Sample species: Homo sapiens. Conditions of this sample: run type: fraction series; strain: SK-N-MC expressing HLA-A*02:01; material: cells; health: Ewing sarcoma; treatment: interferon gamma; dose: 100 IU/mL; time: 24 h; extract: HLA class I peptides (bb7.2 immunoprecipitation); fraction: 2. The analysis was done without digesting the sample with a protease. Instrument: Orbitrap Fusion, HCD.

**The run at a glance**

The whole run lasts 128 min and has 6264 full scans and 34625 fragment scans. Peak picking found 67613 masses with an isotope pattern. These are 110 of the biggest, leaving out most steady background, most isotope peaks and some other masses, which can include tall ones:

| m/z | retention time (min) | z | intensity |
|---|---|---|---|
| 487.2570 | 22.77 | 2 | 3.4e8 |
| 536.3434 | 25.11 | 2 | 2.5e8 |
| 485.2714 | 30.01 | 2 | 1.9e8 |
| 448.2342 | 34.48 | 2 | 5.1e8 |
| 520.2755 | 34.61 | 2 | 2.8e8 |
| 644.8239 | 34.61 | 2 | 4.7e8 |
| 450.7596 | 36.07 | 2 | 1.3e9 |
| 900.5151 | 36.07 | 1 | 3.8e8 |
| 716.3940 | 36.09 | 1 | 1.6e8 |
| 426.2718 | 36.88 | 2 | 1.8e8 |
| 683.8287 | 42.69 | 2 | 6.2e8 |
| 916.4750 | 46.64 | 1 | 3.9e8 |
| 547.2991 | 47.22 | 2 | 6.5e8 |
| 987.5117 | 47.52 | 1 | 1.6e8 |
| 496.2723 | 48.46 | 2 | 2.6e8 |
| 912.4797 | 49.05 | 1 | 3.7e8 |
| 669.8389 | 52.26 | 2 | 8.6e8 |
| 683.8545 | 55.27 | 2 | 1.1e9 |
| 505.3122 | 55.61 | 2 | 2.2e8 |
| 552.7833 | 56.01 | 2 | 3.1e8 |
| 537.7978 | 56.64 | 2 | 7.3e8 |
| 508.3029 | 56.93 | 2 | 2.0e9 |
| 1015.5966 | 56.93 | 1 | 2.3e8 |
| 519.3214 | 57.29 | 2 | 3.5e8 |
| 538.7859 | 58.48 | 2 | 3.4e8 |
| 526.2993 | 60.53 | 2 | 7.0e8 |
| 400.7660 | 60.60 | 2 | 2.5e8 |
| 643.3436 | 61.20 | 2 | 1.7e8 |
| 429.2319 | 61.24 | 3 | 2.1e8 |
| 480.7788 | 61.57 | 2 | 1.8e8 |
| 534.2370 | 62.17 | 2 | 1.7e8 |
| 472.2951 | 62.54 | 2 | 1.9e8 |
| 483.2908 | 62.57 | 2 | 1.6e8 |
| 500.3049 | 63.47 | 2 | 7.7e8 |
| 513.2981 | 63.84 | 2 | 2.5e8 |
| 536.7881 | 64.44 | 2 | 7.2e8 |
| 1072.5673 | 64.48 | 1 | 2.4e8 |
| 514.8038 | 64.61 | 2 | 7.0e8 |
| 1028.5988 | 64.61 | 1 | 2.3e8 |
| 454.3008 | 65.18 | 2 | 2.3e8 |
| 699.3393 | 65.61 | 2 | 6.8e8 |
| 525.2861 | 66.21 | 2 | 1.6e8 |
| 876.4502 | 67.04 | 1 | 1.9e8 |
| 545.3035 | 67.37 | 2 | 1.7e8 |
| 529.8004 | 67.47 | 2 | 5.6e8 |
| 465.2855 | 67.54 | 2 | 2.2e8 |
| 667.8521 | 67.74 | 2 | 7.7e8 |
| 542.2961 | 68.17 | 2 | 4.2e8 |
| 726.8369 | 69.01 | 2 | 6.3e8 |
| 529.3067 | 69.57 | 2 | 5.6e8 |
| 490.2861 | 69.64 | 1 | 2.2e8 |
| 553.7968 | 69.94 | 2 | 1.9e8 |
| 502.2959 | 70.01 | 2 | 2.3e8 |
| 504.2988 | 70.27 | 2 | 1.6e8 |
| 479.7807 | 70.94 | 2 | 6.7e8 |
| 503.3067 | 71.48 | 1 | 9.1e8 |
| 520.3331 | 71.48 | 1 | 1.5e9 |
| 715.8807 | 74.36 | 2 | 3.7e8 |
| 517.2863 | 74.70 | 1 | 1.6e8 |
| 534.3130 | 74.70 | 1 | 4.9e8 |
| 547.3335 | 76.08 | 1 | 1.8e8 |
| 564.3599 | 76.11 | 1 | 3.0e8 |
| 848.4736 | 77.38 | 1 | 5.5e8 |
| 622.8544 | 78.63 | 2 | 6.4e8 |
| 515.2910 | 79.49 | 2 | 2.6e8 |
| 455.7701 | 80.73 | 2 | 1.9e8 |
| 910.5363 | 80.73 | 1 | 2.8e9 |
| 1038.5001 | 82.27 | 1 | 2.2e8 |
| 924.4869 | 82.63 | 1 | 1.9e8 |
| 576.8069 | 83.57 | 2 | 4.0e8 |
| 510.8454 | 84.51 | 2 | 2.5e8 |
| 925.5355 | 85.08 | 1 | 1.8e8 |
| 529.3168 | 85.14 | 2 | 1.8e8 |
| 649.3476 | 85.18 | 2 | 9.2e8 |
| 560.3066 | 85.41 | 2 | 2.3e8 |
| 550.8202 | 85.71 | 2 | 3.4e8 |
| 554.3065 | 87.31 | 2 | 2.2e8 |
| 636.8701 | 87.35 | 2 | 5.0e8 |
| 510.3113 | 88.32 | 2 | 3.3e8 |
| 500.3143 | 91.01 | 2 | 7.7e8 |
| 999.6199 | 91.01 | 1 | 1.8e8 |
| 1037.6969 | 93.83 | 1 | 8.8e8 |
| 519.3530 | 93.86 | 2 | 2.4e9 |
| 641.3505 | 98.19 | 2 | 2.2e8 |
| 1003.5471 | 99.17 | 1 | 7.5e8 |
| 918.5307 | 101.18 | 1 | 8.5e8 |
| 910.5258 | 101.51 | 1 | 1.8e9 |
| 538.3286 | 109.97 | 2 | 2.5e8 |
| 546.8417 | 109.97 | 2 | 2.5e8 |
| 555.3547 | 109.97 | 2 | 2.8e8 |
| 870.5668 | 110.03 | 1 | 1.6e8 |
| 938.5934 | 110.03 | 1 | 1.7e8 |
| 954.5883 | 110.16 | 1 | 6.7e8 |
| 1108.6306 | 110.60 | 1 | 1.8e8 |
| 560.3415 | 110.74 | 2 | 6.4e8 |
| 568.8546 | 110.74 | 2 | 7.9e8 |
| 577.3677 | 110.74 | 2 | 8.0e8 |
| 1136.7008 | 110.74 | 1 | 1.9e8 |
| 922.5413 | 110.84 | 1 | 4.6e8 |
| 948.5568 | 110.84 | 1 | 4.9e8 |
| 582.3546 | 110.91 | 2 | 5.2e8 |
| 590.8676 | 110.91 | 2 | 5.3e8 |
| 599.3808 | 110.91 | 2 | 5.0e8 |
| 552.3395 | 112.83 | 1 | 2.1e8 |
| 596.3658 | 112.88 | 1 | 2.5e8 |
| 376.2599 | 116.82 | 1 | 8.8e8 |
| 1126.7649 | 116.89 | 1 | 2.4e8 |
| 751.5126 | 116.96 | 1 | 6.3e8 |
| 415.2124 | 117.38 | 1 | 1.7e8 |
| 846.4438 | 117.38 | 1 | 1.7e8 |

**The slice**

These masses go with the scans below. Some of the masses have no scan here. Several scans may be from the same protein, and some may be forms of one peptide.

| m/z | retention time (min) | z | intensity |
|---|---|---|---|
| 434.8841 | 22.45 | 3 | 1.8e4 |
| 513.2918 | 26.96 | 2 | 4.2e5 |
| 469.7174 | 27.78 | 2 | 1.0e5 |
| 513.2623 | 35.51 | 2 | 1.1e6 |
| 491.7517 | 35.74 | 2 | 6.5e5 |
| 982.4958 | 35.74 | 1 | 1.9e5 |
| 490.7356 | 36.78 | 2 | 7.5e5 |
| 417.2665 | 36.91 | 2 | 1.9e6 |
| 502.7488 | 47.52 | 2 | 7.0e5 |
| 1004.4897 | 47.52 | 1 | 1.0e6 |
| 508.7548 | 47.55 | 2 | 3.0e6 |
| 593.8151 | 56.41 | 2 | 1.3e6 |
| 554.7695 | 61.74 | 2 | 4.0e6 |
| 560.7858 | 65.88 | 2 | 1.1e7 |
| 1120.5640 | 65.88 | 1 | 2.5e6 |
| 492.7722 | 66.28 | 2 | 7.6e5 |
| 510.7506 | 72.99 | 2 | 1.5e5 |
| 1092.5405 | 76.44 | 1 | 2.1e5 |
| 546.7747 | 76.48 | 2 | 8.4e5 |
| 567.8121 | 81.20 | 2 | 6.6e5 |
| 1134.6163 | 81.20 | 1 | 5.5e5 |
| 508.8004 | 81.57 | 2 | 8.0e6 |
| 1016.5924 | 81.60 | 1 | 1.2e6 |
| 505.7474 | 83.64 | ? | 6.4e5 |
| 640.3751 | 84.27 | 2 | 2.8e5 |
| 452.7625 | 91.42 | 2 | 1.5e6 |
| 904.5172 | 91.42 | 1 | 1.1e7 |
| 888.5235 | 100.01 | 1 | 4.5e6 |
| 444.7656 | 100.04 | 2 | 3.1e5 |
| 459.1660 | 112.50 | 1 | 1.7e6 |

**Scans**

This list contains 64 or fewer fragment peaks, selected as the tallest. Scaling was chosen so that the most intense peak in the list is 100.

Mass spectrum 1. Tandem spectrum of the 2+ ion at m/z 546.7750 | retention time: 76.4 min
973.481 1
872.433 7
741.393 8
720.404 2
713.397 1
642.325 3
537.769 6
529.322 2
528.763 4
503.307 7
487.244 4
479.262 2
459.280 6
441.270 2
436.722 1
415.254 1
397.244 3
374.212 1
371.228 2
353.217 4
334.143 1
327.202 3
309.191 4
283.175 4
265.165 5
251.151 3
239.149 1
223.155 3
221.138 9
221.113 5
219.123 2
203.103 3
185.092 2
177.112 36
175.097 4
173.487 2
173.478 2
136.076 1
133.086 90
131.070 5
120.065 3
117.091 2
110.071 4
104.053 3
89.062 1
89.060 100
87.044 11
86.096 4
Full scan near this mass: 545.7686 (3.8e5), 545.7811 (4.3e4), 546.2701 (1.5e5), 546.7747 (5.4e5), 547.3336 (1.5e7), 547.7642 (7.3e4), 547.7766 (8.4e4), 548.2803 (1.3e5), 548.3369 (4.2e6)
Assigned peaks: {"y1 +T": 120.07, "y2 +T": 221.11, "b2 +HL": 251.15, "b4 +LD": 479.26, "b5 +Y": 642.33, "b6 +V": 741.39, "b7 +M": 872.43, "b7^2+": 436.72, "b8 +T": 973.48, "b8^2+": 487.24, "y2-18": 203.10, "y3-18": 334.14, "a2": 223.16, "a6": 713.40, "precursor-18^2+": 537.77, "imm. L/I": 86.10, "imm. M": 104.05, "imm. H": 110.07, "imm. Y": 136.08}
Sequence: HLLDYVMTT
Confidence in the match: very high

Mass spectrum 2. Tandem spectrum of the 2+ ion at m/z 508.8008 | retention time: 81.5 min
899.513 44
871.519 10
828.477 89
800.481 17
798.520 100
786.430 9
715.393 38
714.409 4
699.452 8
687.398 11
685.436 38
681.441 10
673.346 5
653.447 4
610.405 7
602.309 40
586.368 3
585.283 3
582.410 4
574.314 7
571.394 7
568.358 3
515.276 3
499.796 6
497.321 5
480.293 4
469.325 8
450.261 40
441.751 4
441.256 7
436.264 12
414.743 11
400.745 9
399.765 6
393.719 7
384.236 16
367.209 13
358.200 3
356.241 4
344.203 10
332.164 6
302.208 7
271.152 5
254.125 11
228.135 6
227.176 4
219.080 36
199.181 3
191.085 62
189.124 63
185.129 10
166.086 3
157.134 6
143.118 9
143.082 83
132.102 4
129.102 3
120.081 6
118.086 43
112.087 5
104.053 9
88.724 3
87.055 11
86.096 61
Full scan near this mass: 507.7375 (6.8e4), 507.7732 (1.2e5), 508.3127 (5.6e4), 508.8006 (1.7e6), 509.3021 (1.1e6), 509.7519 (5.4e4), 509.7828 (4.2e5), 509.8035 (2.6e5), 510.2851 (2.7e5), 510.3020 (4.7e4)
Assigned peaks: {"y1 +V": 118.09, "y2 +A": 189.12, "y3 +L": 302.21, "y5 +RI": 571.39, "y6 +N": 685.44, "y7 +L": 798.52, "y7^2+": 399.77, "b2 +SM": 219.08, "b3 +L": 332.16, "b5 +NR": 602.31, "b6 +I": 715.39, "b6^2+": 358.20, "b7 +L": 828.48, "b7^2+": 414.74, "b8 +A": 899.51, "b8^2+": 450.26, "b5-17": 585.28, "b8-18^2+": 441.26, "b8-17^2+": 441.75, "a2": 191.09, "a5": 574.31, "a6": 687.40, "a7": 800.48, "a8": 871.52, "precursor-18^2+": 499.80, "int. LA-28": 157.13, "int. LA": 185.13, "int. IL-28": 199.18, "int. IL": 227.18, "int. LN": 228.14, "int. NR": 271.15, "int. LNR": 384.24, "int. LNRI": 497.32, "int. MLNR": 515.28, "imm. L/I": 86.10, "imm. N": 87.06, "imm. M": 104.05, "imm. R-17": 112.09}
Sequence: SMLNRILAV
Confidence in the match: very high

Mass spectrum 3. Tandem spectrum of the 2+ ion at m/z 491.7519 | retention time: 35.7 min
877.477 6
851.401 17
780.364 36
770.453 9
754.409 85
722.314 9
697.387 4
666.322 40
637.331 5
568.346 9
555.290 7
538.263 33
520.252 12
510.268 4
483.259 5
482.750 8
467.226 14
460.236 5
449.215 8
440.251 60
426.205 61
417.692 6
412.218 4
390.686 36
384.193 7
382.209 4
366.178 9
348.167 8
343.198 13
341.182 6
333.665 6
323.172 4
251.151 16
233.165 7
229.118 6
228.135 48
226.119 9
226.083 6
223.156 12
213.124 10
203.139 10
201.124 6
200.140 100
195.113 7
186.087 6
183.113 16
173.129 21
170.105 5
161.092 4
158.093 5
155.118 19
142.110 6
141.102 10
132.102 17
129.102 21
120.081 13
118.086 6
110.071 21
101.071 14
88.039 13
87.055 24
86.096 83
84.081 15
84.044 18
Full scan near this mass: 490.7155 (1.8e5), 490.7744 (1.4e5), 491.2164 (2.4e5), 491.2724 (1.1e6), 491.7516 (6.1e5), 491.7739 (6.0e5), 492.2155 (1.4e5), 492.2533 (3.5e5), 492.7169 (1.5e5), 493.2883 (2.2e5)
Assigned peaks: {"y1 +L": 132.10, "y2 +A": 203.14, "b2 +HL": 251.15, "b3 +D": 366.18, "b4 +T": 467.23, "b5 +A": 538.26, "b6 +Q": 666.32, "b6^2+": 333.67, "b7 +N": 780.36, "b7^2+": 390.69, "b8 +A": 851.40, "b8^2+": 426.21, "b3-18": 348.17, "b4-18": 449.22, "b5-18": 520.25, "b8-17^2+": 417.69, "a2": 223.16, "a5": 510.27, "precursor-18^2+": 482.75, "int. NA-28": 158.09, "int. NA": 186.09, "int. LD-28": 201.12, "int. LD": 229.12, "imm. Q-17": 84.04, "imm. L/I": 86.10, "imm. N": 87.06, "imm. D": 88.04, "imm. Q": 101.07, "imm. H": 110.07}
Sequence: HLDTAQNAL
Confidence in the match: very high
Likely interfering peptide: NIGEKPPQV [z=2] - y1 118.09, b2 228.14, y3 343.20, y4 440.25, y5 568.35, y6 697.39, y7 754.41

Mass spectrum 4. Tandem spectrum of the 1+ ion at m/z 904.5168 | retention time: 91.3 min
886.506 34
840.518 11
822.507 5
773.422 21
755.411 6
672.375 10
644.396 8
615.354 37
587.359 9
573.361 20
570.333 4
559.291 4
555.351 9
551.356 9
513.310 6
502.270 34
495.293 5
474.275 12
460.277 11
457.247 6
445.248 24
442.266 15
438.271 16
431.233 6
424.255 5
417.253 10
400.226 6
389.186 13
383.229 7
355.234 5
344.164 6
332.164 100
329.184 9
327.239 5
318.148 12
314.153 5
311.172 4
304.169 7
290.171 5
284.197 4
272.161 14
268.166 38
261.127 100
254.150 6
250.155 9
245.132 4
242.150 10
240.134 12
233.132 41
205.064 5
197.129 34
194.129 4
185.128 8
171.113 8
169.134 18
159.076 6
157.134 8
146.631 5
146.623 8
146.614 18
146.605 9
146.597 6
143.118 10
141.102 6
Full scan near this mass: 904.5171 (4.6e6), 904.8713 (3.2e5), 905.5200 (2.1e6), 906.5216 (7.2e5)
Assigned peaks: {"y3 +GTL": 290.17, "y5 +GI": 460.28, "y6 +I": 573.36, "y7 +A": 644.40, "b2 +M(ox)L": 261.13, "b3 +A": 332.16, "b4 +I": 445.25, "b5 +G": 502.27, "b6 +I": 615.35, "b7 +G": 672.38, "b8 +T": 773.42, "y3-18": 272.16, "y5-18": 442.27, "y6-18": 555.35, "b2-64": 197.13, "b3-64": 268.17, "b5-64": 438.27, "b6-64": 551.36, "b8-18": 755.41, "a2": 233.13, "a3": 304.17, "a4": 417.25, "a5": 474.28, "a6": 587.36, "precursor-64": 840.52, "precursor-18": 886.51, "int. IG-28": 143.12, "int. LA-28": 157.13, "int. GT": 159.08, "int. IG": 171.11, "int. LA": 185.13, "int. AIG": 242.15, "int. IGI": 284.20, "int. GIGT": 329.18, "int. LAIG": 355.23}
Sequence: M(ox)LAIGIGTL
Confidence in the match: very high

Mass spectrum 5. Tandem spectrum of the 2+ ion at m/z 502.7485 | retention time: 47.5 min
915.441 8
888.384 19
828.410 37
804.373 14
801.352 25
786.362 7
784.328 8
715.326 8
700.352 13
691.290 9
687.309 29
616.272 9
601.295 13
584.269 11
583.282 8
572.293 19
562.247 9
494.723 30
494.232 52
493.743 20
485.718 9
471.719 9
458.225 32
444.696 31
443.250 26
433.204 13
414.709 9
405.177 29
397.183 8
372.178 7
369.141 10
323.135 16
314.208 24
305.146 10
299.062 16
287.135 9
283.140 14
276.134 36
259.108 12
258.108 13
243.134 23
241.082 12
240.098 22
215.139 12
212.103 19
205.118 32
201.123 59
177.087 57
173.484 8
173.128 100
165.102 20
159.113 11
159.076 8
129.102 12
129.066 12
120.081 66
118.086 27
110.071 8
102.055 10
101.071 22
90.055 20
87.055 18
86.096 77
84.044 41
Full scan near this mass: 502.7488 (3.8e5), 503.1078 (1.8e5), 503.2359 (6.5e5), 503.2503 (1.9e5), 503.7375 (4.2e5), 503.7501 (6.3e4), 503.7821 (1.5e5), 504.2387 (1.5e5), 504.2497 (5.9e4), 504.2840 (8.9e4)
Assigned peaks: {"y1 +A": 90.06, "y2 +S": 177.09, "y3 +Q": 305.15, "y4 +Q": 433.20, "y5 +E": 562.25, "y6 +E": 691.29, "y7 +L": 804.37, "b2 +SL": 201.12, "b3 +L": 314.21, "b4 +E": 443.25, "b5 +E": 572.29, "b6 +Q": 700.35, "b7 +Q": 828.41, "b8 +S": 915.44, "y2-18": 159.08, "y3-18": 287.14, "y7-18": 786.36, "a2": 173.13, "precursor-18^2+": 493.74, "precursor-17^2+": 494.23, "int. LE-28": 215.14, "int. EQ-18": 240.10, "int. LE": 243.13, "int. EQ": 258.11, "int. LEE": 372.18, "imm. E-18": 84.04, "imm. L/I": 86.10, "imm. Q": 101.07, "imm. E": 102.06}
Sequence: SLLEEQQSA
Confidence in the match: very high
Likely interfering peptide: FQEPNANSV [z=2] - y1 118.09, y2 205.12, b2 276.13, b3 405.18, y6 601.30, b5 616.27, b6 687.31, b7 801.35, b8 888.38

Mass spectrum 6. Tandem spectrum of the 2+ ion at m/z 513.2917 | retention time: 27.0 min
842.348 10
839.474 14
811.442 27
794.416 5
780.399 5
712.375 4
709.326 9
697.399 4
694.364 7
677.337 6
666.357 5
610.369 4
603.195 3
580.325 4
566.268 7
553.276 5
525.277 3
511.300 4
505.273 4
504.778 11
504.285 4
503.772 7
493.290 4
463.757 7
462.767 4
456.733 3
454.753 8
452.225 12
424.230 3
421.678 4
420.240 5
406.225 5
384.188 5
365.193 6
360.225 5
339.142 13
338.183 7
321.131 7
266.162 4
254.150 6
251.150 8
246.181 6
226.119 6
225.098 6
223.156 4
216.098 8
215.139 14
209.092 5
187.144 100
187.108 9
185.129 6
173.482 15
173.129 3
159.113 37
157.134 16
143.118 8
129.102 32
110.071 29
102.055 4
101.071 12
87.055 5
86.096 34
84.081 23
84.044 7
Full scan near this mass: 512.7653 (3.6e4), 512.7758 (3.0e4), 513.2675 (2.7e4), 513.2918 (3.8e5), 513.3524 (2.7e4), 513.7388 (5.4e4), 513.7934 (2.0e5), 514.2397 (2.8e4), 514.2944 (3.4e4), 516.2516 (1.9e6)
Assigned peaks: {"y2 +KV": 246.18, "y3 +N": 360.23, "y5 +HL": 610.37, "y6 +S": 697.40, "y7 +N": 811.44, "y7^2+": 406.23, "y8^2+ +L": 462.77, "b2 +TL": 215.14, "b5 +NSH": 553.28, "b6 +L": 666.36, "b7 +N": 780.40, "b8^2+ +K": 454.75, "y7-17": 794.42, "a2": 187.14, "a5": 525.28, "precursor-18^2+": 504.29, "precursor-17^2+": 504.78, "int. HL-28": 223.16, "int. SH": 225.10, "int. HL": 251.15, "int. NSH-18": 321.13, "int. SHL": 338.18, "int. NSH": 339.14, "int. HLN": 365.19, "int. LNSH": 452.23, "int. HLNK": 493.29, "imm. K-17": 84.08, "imm. L/I": 86.10, "imm. N": 87.06, "imm. H": 110.07}
Sequence: TLNSHLNKV
Confidence in the match: very high

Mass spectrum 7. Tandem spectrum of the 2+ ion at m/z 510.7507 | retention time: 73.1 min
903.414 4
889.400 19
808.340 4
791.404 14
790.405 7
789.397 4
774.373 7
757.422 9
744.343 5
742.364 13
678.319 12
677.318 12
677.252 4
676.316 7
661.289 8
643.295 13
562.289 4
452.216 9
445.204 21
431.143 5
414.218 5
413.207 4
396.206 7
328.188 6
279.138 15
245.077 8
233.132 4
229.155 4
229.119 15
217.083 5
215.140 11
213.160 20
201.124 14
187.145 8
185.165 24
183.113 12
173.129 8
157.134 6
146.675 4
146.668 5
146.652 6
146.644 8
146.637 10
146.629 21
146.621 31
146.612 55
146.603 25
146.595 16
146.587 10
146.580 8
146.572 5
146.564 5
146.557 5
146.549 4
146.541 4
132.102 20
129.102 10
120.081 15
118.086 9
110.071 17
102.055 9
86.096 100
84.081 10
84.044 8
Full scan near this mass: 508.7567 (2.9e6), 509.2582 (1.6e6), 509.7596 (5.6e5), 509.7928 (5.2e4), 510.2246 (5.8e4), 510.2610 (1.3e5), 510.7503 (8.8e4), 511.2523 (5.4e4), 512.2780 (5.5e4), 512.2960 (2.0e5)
Assigned peaks: {"y1 +I": 132.10, "y2 +M(ox)": 279.14, "y7": 808.34, "b2 +VL": 213.16, "b3 +D": 328.19, "b6 +EAD": 643.30, "b7 +V": 742.36, "b8 +M(ox)": 889.40, "y2-64": 215.14, "y7-64": 744.34, "y8-18": 903.41, "a2": 185.17, "int. DEAD": 431.14, "imm. E-18": 84.04, "imm. L/I": 86.10, "imm. E": 102.06}
Sequence: VLDEADVM(ox)I
Confidence in the match: very high

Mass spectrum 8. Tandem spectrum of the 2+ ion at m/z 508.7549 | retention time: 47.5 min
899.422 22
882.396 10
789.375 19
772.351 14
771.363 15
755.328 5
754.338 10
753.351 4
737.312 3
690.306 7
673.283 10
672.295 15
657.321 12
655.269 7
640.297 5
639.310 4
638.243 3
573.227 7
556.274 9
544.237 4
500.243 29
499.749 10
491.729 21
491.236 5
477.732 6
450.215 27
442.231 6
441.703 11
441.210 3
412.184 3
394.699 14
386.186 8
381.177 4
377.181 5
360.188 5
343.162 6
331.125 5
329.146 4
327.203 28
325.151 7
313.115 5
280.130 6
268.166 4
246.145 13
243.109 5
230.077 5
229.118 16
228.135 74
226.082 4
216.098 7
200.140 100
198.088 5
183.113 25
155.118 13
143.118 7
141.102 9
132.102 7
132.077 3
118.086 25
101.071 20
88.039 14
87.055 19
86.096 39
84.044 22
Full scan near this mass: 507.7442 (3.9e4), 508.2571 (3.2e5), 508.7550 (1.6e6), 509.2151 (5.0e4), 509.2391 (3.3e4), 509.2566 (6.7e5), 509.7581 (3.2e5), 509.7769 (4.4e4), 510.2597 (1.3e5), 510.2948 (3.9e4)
Assigned peaks: {"y1 +V": 118.09, "y2 +Q": 246.15, "y3 +N": 360.19, "y6 +DNT": 690.31, "y7 +V": 789.38, "b2 +NL": 228.14, "b3 +V": 327.20, "b4 +D": 442.23, "b5 +N": 556.27, "b6 +T": 657.32, "b7 +N": 771.36, "b8 +Q": 899.42, "y2-17": 229.12, "y3-17": 343.16, "y6-18": 672.30, "y6-17": 673.28, "y7-17": 772.35, "b6-18": 639.31, "b6-17": 640.30, "b7-18": 753.35, "b7-17": 754.34, "b8-17": 882.40, "a1": 87.06, "a2": 200.14, "precursor-18^2+": 499.75, "precursor-17^2+": 500.24, "int. NT-18": 198.09, "int. NT": 216.10, "int. DN": 230.08, "int. NQ": 243.11, "int. DNT-18": 313.12, "int. VDN": 329.15, "int. DNT": 331.13, "imm. Q-17": 84.04, "imm. L/I": 86.10, "imm. D": 88.04, "imm. Q": 101.07}
Sequence: NLVDNTNQV
Confidence in the match: very high

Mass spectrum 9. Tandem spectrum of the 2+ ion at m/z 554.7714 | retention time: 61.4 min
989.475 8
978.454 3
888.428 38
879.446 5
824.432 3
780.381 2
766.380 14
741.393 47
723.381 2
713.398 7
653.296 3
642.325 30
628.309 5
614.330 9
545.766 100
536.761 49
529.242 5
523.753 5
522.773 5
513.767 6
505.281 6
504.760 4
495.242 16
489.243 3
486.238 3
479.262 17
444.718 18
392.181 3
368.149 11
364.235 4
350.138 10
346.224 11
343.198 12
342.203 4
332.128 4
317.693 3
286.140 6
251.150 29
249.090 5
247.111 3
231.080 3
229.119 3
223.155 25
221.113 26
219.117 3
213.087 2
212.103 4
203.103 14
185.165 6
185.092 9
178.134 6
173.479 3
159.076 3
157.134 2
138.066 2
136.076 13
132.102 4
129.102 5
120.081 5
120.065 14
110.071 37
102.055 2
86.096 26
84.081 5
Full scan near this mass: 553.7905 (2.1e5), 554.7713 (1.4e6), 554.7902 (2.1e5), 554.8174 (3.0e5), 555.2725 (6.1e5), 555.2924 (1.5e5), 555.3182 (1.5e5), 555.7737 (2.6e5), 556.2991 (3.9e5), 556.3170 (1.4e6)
Against scan 1, this peptide measures about 15.99 Da heavier. Recurring here: that scan's b2, b4, b5, b6, y1 and y2. Moved by the same mass, divided by the ion's charge: that scan's b7 to 888.43, b7^2+ to 444.72, b8 to 989.48, b8^2+ to 495.24.
Assigned peaks: {"y1 +T": 120.07, "y2 +T": 221.11, "y3 +M(ox)": 368.15, "b2 +HL": 251.15, "b3 +L": 364.24, "b4 +D": 479.26, "b5 +Y": 642.33, "b6 +V": 741.39, "b7 +M(ox)": 888.43, "b7^2+": 444.72, "b8 +T": 989.48, "b8^2+": 495.24, "y1-18": 102.06, "y2-18": 203.10, "y3-18": 350.14, "b3-18": 346.22, "b6-18": 723.38, "b7-64": 824.43, "b8-18^2+": 486.24, "a2": 223.16, "a5": 614.33, "a6": 713.40, "precursor-64^2+": 522.77, "precursor-18^2+": 545.77, "int. VM(ox)-28": 219.12, "int. LD": 229.12, "int. M(ox)T-18": 231.08, "int. VM(ox)": 247.11, "int. M(ox)T": 249.09, "int. LLD": 342.20, "int. LDY": 392.18, "imm. L/I": 86.10, "imm. H": 110.07, "imm. Y": 136.08}
Sequence: HLLDYVM(ox)TT
Confidence in the match: very high

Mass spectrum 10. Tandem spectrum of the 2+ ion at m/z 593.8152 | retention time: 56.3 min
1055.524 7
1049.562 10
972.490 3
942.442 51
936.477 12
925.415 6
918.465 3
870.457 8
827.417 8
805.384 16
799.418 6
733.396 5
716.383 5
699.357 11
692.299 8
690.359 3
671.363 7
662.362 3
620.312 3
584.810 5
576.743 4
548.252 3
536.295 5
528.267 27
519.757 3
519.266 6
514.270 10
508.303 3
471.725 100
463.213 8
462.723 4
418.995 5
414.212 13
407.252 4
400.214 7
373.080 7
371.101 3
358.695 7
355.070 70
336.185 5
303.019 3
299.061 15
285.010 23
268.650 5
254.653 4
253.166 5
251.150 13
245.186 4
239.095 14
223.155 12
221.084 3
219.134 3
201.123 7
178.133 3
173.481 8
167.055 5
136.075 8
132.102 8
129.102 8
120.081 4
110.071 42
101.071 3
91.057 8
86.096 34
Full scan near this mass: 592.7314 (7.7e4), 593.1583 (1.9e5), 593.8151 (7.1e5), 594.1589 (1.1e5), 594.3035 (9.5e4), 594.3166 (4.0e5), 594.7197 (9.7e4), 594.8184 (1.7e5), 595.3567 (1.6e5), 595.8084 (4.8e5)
Assigned peaks: {"y1 +L": 132.10, "y2 +L": 245.19, "y7": 936.48, "y8 +L": 1049.56, "b2 +HL": 251.15, "b3 +R": 407.25, "b4 +E": 536.30, "b4^2+": 268.65, "b5 +Y": 699.36, "b6 +Q": 827.42, "b6^2+": 414.21, "b7 +D": 942.44, "b7^2+": 471.73, "b8 +L": 1055.52, "b8^2+": 528.27, "y7-18": 918.47, "b4-17": 519.27, "b7-17": 925.42, "b7-18^2+": 462.72, "b7-17^2+": 463.21, "b8-17^2+": 519.76, "a2": 223.16, "a4": 508.30, "a5": 671.36, "a6": 799.42, "precursor-18^2+": 584.81, "imm. L/I": 86.10, "imm. Q": 101.07, "imm. H": 110.07, "imm. Y": 136.08}
Sequence: HLREYQDLL
Confidence in the match: very high

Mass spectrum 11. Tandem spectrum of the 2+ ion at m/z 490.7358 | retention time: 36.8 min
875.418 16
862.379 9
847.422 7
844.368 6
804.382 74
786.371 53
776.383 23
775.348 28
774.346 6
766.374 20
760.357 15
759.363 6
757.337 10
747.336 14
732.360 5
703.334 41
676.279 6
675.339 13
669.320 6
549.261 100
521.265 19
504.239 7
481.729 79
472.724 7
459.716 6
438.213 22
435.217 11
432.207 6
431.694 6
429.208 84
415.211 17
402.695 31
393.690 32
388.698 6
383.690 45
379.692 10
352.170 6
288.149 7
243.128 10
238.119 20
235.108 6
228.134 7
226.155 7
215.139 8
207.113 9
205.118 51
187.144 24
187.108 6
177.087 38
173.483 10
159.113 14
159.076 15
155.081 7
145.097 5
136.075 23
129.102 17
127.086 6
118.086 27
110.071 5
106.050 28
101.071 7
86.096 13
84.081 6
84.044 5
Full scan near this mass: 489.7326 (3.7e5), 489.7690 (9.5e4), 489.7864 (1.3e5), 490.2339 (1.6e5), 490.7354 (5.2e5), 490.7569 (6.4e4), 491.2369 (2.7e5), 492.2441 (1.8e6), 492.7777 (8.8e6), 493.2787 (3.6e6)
Assigned peaks: {"y1 +S": 106.05, "y2 +A": 177.09, "y5 +PGT": 432.21, "b2 +RM": 288.15, "b3 +F": 435.22, "b5 +GG": 549.26, "b7 +PG": 703.33, "b7^2+": 352.17, "b8 +T": 804.38, "b8^2+": 402.70, "b9 +A": 875.42, "b9^2+": 438.21, "y2-18": 159.08, "b8-18": 786.37, "b8-18^2+": 393.69, "b9-18^2+": 429.21, "a5": 521.27, "a7": 675.34, "a8": 776.38, "a9": 847.42, "precursor-18^2+": 481.73, "int. GP-28": 127.09, "int. GP": 155.08}
Sequence: RMFGGPGTAS
Confidence in the match: very high

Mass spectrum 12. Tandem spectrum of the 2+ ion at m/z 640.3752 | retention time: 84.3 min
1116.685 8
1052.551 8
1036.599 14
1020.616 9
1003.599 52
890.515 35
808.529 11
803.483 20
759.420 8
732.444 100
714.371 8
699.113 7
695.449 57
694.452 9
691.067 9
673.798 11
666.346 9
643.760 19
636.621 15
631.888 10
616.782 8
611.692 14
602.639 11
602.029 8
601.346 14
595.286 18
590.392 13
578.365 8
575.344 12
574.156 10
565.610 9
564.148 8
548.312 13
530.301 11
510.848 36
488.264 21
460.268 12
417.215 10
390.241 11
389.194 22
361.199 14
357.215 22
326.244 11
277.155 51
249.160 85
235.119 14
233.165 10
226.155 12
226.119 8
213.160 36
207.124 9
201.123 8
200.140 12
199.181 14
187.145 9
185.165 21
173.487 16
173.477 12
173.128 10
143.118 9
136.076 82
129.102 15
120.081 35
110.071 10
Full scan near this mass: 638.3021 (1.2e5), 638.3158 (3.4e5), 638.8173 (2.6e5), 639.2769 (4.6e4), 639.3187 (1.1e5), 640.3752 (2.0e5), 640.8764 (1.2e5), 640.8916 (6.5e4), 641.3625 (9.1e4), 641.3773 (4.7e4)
Assigned peaks: {"y5": 578.37, "y7 +PG": 732.44, "y8 +A": 803.48, "y9 +S": 890.52, "y10 +L": 1003.60, "y11 +L": 1116.69, "b2 +YL": 277.16, "b3 +L": 390.24, "b5 +SA": 548.31, "y3-18": 326.24, "b5-18": 530.30, "a2": 249.16, "int. LS-28": 173.13, "int. VL-28": 185.17, "int. LS": 201.12, "int. PH-28": 207.12, "int. VL": 213.16, "int. APG": 226.12, "int. PH": 235.12, "int. PGPH": 389.19, "int. PGPHV": 488.26, "int. PGPHVL": 601.35, "imm. H": 110.07, "imm. Y": 136.08}
Sequence: YLLSAPGPHVLL
Confidence in the match: very high

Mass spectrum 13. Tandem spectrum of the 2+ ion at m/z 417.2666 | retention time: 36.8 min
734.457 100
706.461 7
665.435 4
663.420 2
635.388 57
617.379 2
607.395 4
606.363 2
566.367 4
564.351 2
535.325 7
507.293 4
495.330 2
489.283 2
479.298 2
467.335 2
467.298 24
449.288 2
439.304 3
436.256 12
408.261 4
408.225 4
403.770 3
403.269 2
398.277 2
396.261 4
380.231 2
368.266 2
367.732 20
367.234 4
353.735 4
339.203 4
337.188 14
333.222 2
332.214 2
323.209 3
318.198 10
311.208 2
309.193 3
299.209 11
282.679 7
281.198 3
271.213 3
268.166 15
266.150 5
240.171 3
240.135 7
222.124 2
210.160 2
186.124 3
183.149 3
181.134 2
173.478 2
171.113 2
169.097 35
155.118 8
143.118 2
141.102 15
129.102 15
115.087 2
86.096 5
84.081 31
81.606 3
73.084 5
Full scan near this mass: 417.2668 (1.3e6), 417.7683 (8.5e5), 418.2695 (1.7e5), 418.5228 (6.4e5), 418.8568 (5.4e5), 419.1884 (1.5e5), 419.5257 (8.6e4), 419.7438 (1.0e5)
Assigned peaks: {"y1 +P-(amid)": 115.09, "y3 +AL": 299.21, "y4 +P": 396.26, "y5 +V": 495.33, "y7 +AP": 663.42, "b2 +AV": 171.11, "b4 +AP": 339.20, "b6 +VP": 535.33, "b7 +A": 606.36, "y2-18": 210.16, "y3-18": 281.20, "a2": 143.12, "a4": 311.21, "precursor-18^2+": 408.26, "imm. L/I": 86.10}
Sequence: AVAPVPALP-(amid)
Confidence in the match: high

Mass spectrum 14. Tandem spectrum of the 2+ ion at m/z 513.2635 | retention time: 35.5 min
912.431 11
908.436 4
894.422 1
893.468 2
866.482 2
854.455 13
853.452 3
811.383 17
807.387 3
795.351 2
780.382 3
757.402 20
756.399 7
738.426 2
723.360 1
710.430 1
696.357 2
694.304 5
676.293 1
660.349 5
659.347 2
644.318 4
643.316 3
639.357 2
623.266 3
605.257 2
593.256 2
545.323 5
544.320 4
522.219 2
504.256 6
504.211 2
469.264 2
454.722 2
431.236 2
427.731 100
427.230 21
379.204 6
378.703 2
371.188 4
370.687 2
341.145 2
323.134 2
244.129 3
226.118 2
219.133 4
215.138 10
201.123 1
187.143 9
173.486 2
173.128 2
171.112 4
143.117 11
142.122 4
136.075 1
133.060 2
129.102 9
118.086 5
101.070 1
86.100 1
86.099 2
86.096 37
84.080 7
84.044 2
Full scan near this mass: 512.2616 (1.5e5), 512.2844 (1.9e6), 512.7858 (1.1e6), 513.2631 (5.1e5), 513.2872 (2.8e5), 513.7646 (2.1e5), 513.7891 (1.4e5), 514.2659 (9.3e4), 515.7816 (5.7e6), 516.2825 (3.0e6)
Assigned peaks: {"y1 +V": 118.09, "y2 +T": 219.13, "y6": 696.36, "y7 +D": 811.38, "y8 +T": 912.43, "b2 +IT": 215.14, "b7": 807.39, "b8 +T": 908.44, "b8^2+": 454.72, "y2-18": 201.12, "y8-18": 894.42, "a2": 187.14, "precursor-18^2+": 504.26, "int. DDKY": 522.22, "imm. K-17": 84.08, "imm. L/I": 86.10, "imm. Y": 136.08}
Sequence: ITDDKYATV
Confidence in the match: very high

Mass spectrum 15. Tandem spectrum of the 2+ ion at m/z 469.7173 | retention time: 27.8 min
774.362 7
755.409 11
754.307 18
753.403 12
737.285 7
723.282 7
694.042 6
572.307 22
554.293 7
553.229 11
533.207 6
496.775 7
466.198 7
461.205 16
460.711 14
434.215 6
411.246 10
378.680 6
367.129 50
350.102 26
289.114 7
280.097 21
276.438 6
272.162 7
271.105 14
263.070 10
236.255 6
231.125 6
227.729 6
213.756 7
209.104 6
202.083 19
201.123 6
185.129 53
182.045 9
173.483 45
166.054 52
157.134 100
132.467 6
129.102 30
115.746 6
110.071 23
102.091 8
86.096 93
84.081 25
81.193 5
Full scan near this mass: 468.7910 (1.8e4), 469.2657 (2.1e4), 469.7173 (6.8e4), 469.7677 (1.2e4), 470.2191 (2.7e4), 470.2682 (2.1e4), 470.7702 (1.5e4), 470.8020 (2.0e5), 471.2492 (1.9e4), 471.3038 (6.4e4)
Assigned peaks: {"y1 +M(ox)": 166.05, "y2 +N": 280.10, "y3 +S": 367.13, "y4 +V": 466.20, "y5 +S": 553.23, "y7 +SN": 754.31, "b2 +AL": 185.13, "b3 +S": 272.16, "b6 +NSV": 572.31, "y2-17": 263.07, "y3-17": 350.10, "y7-17": 737.29, "b6-18": 554.29, "a2": 157.13, "precursor-18^2+": 460.71, "precursor-17^2+": 461.21, "int. LS": 201.12, "int. SN": 202.08, "int. SNS-18": 271.11, "int. SNS": 289.11, "imm. L/I": 86.10}
Sequence: ALSNSVSNM(ox)
Confidence in the match: very high

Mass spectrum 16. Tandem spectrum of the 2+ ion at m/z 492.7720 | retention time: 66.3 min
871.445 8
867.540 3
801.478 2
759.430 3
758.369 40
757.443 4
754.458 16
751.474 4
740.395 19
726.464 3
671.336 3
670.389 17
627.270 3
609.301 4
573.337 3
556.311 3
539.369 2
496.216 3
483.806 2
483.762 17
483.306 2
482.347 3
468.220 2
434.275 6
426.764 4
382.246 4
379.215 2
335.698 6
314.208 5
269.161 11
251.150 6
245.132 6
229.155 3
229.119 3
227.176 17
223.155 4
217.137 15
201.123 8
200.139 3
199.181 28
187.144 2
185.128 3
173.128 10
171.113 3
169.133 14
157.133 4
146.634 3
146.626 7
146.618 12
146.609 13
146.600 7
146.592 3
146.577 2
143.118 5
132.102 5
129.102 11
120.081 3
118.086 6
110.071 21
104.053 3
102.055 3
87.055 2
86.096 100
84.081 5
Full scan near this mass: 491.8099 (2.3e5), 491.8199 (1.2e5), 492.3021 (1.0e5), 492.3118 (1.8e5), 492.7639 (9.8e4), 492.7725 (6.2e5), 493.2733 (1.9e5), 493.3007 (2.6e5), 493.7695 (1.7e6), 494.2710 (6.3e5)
Assigned peaks: {"y1 +L": 132.10, "y2 +H": 269.16, "y3 +L": 382.25, "y5 +SS": 556.31, "y6 +D": 671.34, "y7 +S": 758.37, "y8 +L": 871.45, "b2 +LL": 227.18, "b3 +S": 314.21, "y2-18": 251.15, "a2": 199.18, "precursor-18^2+": 483.76, "int. LS-28": 173.13, "int. LS": 201.12, "imm. L/I": 86.10, "imm. H": 110.07}
Sequence: LLSDSSLHL
Confidence in the match: very high

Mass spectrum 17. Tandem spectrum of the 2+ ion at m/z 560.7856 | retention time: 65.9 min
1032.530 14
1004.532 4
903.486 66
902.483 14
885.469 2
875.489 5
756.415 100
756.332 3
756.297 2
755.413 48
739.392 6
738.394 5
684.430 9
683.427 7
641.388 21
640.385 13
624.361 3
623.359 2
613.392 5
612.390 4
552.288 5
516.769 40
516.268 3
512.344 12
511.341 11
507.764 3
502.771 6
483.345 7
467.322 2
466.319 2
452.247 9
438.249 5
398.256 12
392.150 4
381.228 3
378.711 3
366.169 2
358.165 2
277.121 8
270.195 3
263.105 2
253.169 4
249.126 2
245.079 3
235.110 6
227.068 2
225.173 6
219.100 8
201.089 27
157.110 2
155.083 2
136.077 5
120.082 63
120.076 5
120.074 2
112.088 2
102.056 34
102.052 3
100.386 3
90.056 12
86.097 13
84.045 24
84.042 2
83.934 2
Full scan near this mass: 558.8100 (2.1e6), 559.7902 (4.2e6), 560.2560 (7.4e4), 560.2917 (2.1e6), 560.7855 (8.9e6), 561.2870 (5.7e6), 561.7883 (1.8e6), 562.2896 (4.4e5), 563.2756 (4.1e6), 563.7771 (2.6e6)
Assigned peaks: {"y1 +A": 90.06, "y2 +E": 219.10, "y3 +F": 366.17, "b2 +RL": 270.20, "b3 +Q": 398.26, "b4 +I": 511.34, "b5 +E": 640.39, "b6 +D": 755.41, "b7 +F": 902.48, "b8^2+ +E": 516.27, "y2-18": 201.09, "b2-17": 253.17, "b3-17": 381.23, "b5-17": 623.36, "a4": 483.35, "a5": 612.39, "int. IED": 358.17, "int. EDF": 392.15, "imm. E-18": 84.05, "imm. L/I": 86.10, "imm. E": 102.06, "imm. R-17": 112.09, "imm. F": 120.08}
Sequence: RLQIEDFEA
Confidence in the match: very high

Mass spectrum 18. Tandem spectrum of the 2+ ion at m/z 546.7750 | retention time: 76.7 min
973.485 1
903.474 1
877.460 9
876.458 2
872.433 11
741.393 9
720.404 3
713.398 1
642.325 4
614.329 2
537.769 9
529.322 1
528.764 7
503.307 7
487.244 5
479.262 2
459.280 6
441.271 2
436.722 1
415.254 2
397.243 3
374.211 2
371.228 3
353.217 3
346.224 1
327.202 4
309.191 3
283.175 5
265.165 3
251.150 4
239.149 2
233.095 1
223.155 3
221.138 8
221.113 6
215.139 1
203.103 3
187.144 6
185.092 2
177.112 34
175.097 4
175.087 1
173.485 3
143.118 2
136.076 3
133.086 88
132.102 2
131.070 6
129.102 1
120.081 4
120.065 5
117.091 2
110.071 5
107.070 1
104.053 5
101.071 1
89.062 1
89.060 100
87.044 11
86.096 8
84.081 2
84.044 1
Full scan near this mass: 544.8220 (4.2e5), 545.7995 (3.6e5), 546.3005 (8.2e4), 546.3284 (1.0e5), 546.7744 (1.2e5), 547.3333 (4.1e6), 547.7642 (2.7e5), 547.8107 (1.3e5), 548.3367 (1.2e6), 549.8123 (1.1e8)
Same precursor as scan 1 and at about the same time. Shared peaks include scan 1's b5, b6, b7, b7^2+, b8, b8^2+, y1 and y2.
Assigned peaks: {"y1 +T": 120.07, "y2 +T": 221.11, "b2 +HL": 251.15, "b4 +LD": 479.26, "b5 +Y": 642.33, "b6 +V": 741.39, "b7 +M": 872.43, "b7^2+": 436.72, "b8 +T": 973.49, "b8^2+": 487.24, "y2-18": 203.10, "b3-18": 346.22, "a2": 223.16, "a5": 614.33, "a6": 713.40, "precursor-18^2+": 537.77, "imm. L/I": 86.10, "imm. M": 104.05, "imm. H": 110.07, "imm. Y": 136.08}
Sequence: HLLDYVMTT
Confidence in the match: very high

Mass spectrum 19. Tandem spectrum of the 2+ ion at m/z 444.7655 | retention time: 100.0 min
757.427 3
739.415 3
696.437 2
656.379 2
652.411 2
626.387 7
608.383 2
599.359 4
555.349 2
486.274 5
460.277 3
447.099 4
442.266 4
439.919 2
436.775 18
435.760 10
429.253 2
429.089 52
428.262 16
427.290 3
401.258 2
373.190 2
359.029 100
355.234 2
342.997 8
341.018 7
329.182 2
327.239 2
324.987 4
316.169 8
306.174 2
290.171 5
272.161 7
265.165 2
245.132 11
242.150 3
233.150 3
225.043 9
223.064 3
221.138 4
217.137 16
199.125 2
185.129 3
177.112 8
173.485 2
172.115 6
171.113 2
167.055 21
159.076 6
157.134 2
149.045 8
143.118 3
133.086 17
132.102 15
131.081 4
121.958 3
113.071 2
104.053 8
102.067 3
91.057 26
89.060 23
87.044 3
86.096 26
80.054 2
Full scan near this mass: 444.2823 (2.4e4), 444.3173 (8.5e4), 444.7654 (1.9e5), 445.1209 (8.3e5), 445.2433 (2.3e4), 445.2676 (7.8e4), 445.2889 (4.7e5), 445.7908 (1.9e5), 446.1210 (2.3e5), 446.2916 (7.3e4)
Relative to scan 4, this peptide measures about 15.99 Da lighter. The peaks in common include that scan's y3 and y5. Moved by the same mass: scan 4's b2 to 245.13, b3 to 316.17, b4 to 429.25, b5 to 486.27, b6 to 599.36.
Assigned peaks: {"y1 +L": 132.10, "y2 +T": 233.15, "y3 +G": 290.17, "y5 +GI": 460.28, "b2 +ML": 245.13, "b3 +A": 316.17, "b4 +I": 429.25, "b5 +G": 486.27, "b6 +I": 599.36, "b7 +G": 656.38, "b8 +T": 757.43, "y3-18": 272.16, "y5-18": 442.27, "y6-18": 555.35, "y7-18": 626.39, "b8-18": 739.42, "a2": 217.14, "a4": 401.26, "precursor-18^2+": 435.76, "int. AIG": 242.15, "int. GIGT": 329.18, "int. LAIG": 355.23, "imm. L/I": 86.10, "imm. M": 104.05}
Sequence: MLAIGIGTL
Confidence in the match: very high

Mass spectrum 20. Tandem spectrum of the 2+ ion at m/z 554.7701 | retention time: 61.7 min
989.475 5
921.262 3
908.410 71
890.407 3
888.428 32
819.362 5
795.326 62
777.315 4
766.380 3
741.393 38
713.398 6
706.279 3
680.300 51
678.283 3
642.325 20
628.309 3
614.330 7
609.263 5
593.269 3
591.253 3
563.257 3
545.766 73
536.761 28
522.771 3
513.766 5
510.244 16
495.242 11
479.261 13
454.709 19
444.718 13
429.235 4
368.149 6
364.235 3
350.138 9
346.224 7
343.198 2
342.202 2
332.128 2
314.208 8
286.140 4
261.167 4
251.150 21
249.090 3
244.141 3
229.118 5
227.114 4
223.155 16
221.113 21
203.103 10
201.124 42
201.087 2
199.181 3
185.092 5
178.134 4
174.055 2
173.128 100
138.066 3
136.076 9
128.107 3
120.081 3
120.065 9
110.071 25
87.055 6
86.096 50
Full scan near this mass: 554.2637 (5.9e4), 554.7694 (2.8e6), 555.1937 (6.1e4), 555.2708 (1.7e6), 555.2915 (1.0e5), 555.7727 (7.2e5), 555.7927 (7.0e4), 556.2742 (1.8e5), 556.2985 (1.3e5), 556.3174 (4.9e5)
The same precursor as scan 9 and at about the same time. The peaks in common include that scan's b6, b7, b7^2+, b8, b8^2+, y1, y2 and y3.
Assigned peaks: {"y1 +T": 120.07, "y2 +T": 221.11, "y3 +M(ox)": 368.15, "b2 +HL": 251.15, "b3 +L": 364.24, "b4 +D": 479.26, "b5 +Y": 642.33, "b6 +V": 741.39, "b7 +M(ox)": 888.43, "b7^2+": 444.72, "b8 +T": 989.48, "b8^2+": 495.24, "y2-18": 203.10, "y3-18": 350.14, "b3-18": 346.22, "a2": 223.16, "a5": 614.33, "a6": 713.40, "precursor-64^2+": 522.77, "precursor-18^2+": 545.77, "int. LD-28": 201.12, "int. LD": 229.12, "int. M(ox)T": 249.09, "int. LLD": 342.20, "imm. L/I": 86.10, "imm. H": 110.07, "imm. Y": 136.08}
Sequence: HLLDYVM(ox)TT
Confidence in the match: very high

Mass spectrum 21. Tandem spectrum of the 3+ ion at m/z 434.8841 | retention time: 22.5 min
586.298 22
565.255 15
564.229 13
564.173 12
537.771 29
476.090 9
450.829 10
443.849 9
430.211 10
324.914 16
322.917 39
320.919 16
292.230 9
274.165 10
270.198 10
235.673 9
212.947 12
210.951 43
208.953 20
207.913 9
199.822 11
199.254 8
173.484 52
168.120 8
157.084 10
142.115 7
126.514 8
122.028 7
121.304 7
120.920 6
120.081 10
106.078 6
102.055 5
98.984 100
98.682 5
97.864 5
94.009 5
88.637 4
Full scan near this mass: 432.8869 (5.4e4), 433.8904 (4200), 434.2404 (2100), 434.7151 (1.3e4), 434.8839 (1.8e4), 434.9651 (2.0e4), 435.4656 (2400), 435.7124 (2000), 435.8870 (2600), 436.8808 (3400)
Assigned peaks: no ion series assigned
Sequence: no peptide assigned

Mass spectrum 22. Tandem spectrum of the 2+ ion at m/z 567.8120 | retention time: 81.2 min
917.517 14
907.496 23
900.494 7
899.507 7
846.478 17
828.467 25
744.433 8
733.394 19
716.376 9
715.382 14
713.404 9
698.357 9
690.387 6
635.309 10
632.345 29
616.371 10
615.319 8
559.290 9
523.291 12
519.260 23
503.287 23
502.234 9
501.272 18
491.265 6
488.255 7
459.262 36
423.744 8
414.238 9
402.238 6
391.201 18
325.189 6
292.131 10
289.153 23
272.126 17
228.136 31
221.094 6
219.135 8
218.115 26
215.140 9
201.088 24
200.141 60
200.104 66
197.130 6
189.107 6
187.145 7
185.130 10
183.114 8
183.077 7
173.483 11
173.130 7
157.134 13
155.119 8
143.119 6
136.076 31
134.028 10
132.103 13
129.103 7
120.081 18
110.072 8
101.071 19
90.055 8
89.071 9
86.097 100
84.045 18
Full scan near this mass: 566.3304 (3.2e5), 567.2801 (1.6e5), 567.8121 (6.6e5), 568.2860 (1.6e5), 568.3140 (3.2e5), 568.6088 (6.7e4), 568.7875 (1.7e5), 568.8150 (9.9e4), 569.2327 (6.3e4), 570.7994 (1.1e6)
Assigned peaks: {"y1 +A": 90.06, "y2 +Q": 218.12, "y3 +A": 289.15, "y4 +I": 402.24, "y5 +T": 503.29, "y6 +I": 616.37, "y8 +GA": 744.43, "y9 +Y": 907.50, "b2 +NL": 228.14, "b3 +Y": 391.20, "b5 +GA": 519.26, "b6 +I": 632.35, "b7 +T": 733.39, "b8 +I": 846.48, "b9 +A": 917.52, "y2-18": 200.10, "y2-17": 201.09, "y3-17": 272.13, "b5-17": 502.23, "b6-17": 615.32, "b7-18": 715.38, "b8-18": 828.47, "b9-18": 899.51, "b9-17": 900.49, "a2": 200.14, "a5": 491.27, "int. AI-28": 157.13, "int. AI": 185.13, "int. IT-28": 187.15, "int. IT-18": 197.13, "int. IT": 215.14, "int. YG": 221.09, "int. YGA": 292.13, "int. TIAQ": 414.24, "imm. Q-17": 84.05, "imm. L/I": 86.10, "imm. Q": 101.07, "imm. Y": 136.08}
Sequence: NLYGAITIAQA
Confidence in the match: very high

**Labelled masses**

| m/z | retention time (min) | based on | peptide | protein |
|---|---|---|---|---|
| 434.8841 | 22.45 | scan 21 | unassigned | - |
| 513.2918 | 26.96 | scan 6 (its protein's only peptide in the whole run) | TLNSHLNKV | IBTK (rests on one peptide) |
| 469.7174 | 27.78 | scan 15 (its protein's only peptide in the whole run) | ALSNSVSNM(ox) | FOXO3 (rests on one peptide) |
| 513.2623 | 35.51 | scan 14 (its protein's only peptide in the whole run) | ITDDKYATV | OTUD4 (rests on one peptide) |
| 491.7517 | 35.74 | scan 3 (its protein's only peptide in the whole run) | HLDTAQNAL | EEA1 (rests on one peptide) |
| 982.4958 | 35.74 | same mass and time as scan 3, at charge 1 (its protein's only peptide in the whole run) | HLDTAQNAL | EEA1 (rests on one peptide) |
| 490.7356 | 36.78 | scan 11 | RMFGGPGTAS | VIM |
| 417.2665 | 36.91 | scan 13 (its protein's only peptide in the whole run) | AVAPVPALP-(amid) | WDR93 (rests on one peptide) |
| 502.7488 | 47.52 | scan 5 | SLLEEQQSA | NUP214 |
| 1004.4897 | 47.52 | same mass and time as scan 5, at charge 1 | SLLEEQQSA | NUP214 |
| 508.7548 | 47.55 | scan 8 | NLVDNTNQV | DDX19A (or a close relative) |
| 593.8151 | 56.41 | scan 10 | HLREYQDLL | VIM (or a close relative) |
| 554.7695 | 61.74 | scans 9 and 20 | HLLDYVM(ox)TT | TRIP13 |
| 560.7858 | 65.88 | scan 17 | RLQIEDFEA | NDUFA13 |
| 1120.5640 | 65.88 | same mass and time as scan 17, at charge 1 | RLQIEDFEA | NDUFA13 |
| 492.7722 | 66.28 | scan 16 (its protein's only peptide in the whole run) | LLSDSSLHL | SNX10 (rests on one peptide) |
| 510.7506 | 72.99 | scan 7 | VLDEADVM(ox)I | DDX19A (or a close relative) |
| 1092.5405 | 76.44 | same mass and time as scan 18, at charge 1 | HLLDYVMTT | TRIP13 |
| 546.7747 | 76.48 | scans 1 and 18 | HLLDYVMTT | TRIP13 |
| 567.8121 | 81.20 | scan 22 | NLYGAITIAQA | DDX19A (or a close relative) |
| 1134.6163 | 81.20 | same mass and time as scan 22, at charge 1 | NLYGAITIAQA | DDX19A (or a close relative) |
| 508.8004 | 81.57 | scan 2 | SMLNRILAV | ZMYM3 |
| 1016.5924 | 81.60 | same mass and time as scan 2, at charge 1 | SMLNRILAV | ZMYM3 |
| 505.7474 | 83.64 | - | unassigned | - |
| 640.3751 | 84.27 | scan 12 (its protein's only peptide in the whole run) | YLLSAPGPHVLL | GIMAP2 (or a close relative) (rests on one peptide) |
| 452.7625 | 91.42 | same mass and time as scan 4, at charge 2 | M(ox)LAIGIGTL | NDUFA13 |
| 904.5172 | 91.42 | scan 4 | M(ox)LAIGIGTL | NDUFA13 |
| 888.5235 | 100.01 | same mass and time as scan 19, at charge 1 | MLAIGIGTL | NDUFA13 |
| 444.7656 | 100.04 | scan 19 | MLAIGIGTL | NDUFA13 |
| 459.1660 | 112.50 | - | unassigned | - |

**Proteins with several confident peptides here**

- Scans 4, 17 and 19: 2 peptides of NADH dehydrogenase [ubiquinone] 1 alpha subcomplex subunit 13 (NDUFA13, Q9P0J0). These scans cover residues 35-43 and 59-67 of its 144 residues.
- Scans 7, 8 and 22: 3 peptides of ATP-dependent RNA helicase DDX19A (DDX19A, Q9NUU7). These scans cover residues 68-76, 239-247 and 325-335 of its 478 residues. Each could also come from a close relative.
- Scans 10 and 11: 2 peptides of Vimentin (VIM, P08670). These scans cover residues 13-22 and 379-387 of its 466 residues. 1 of the peptides could also come from a close relative.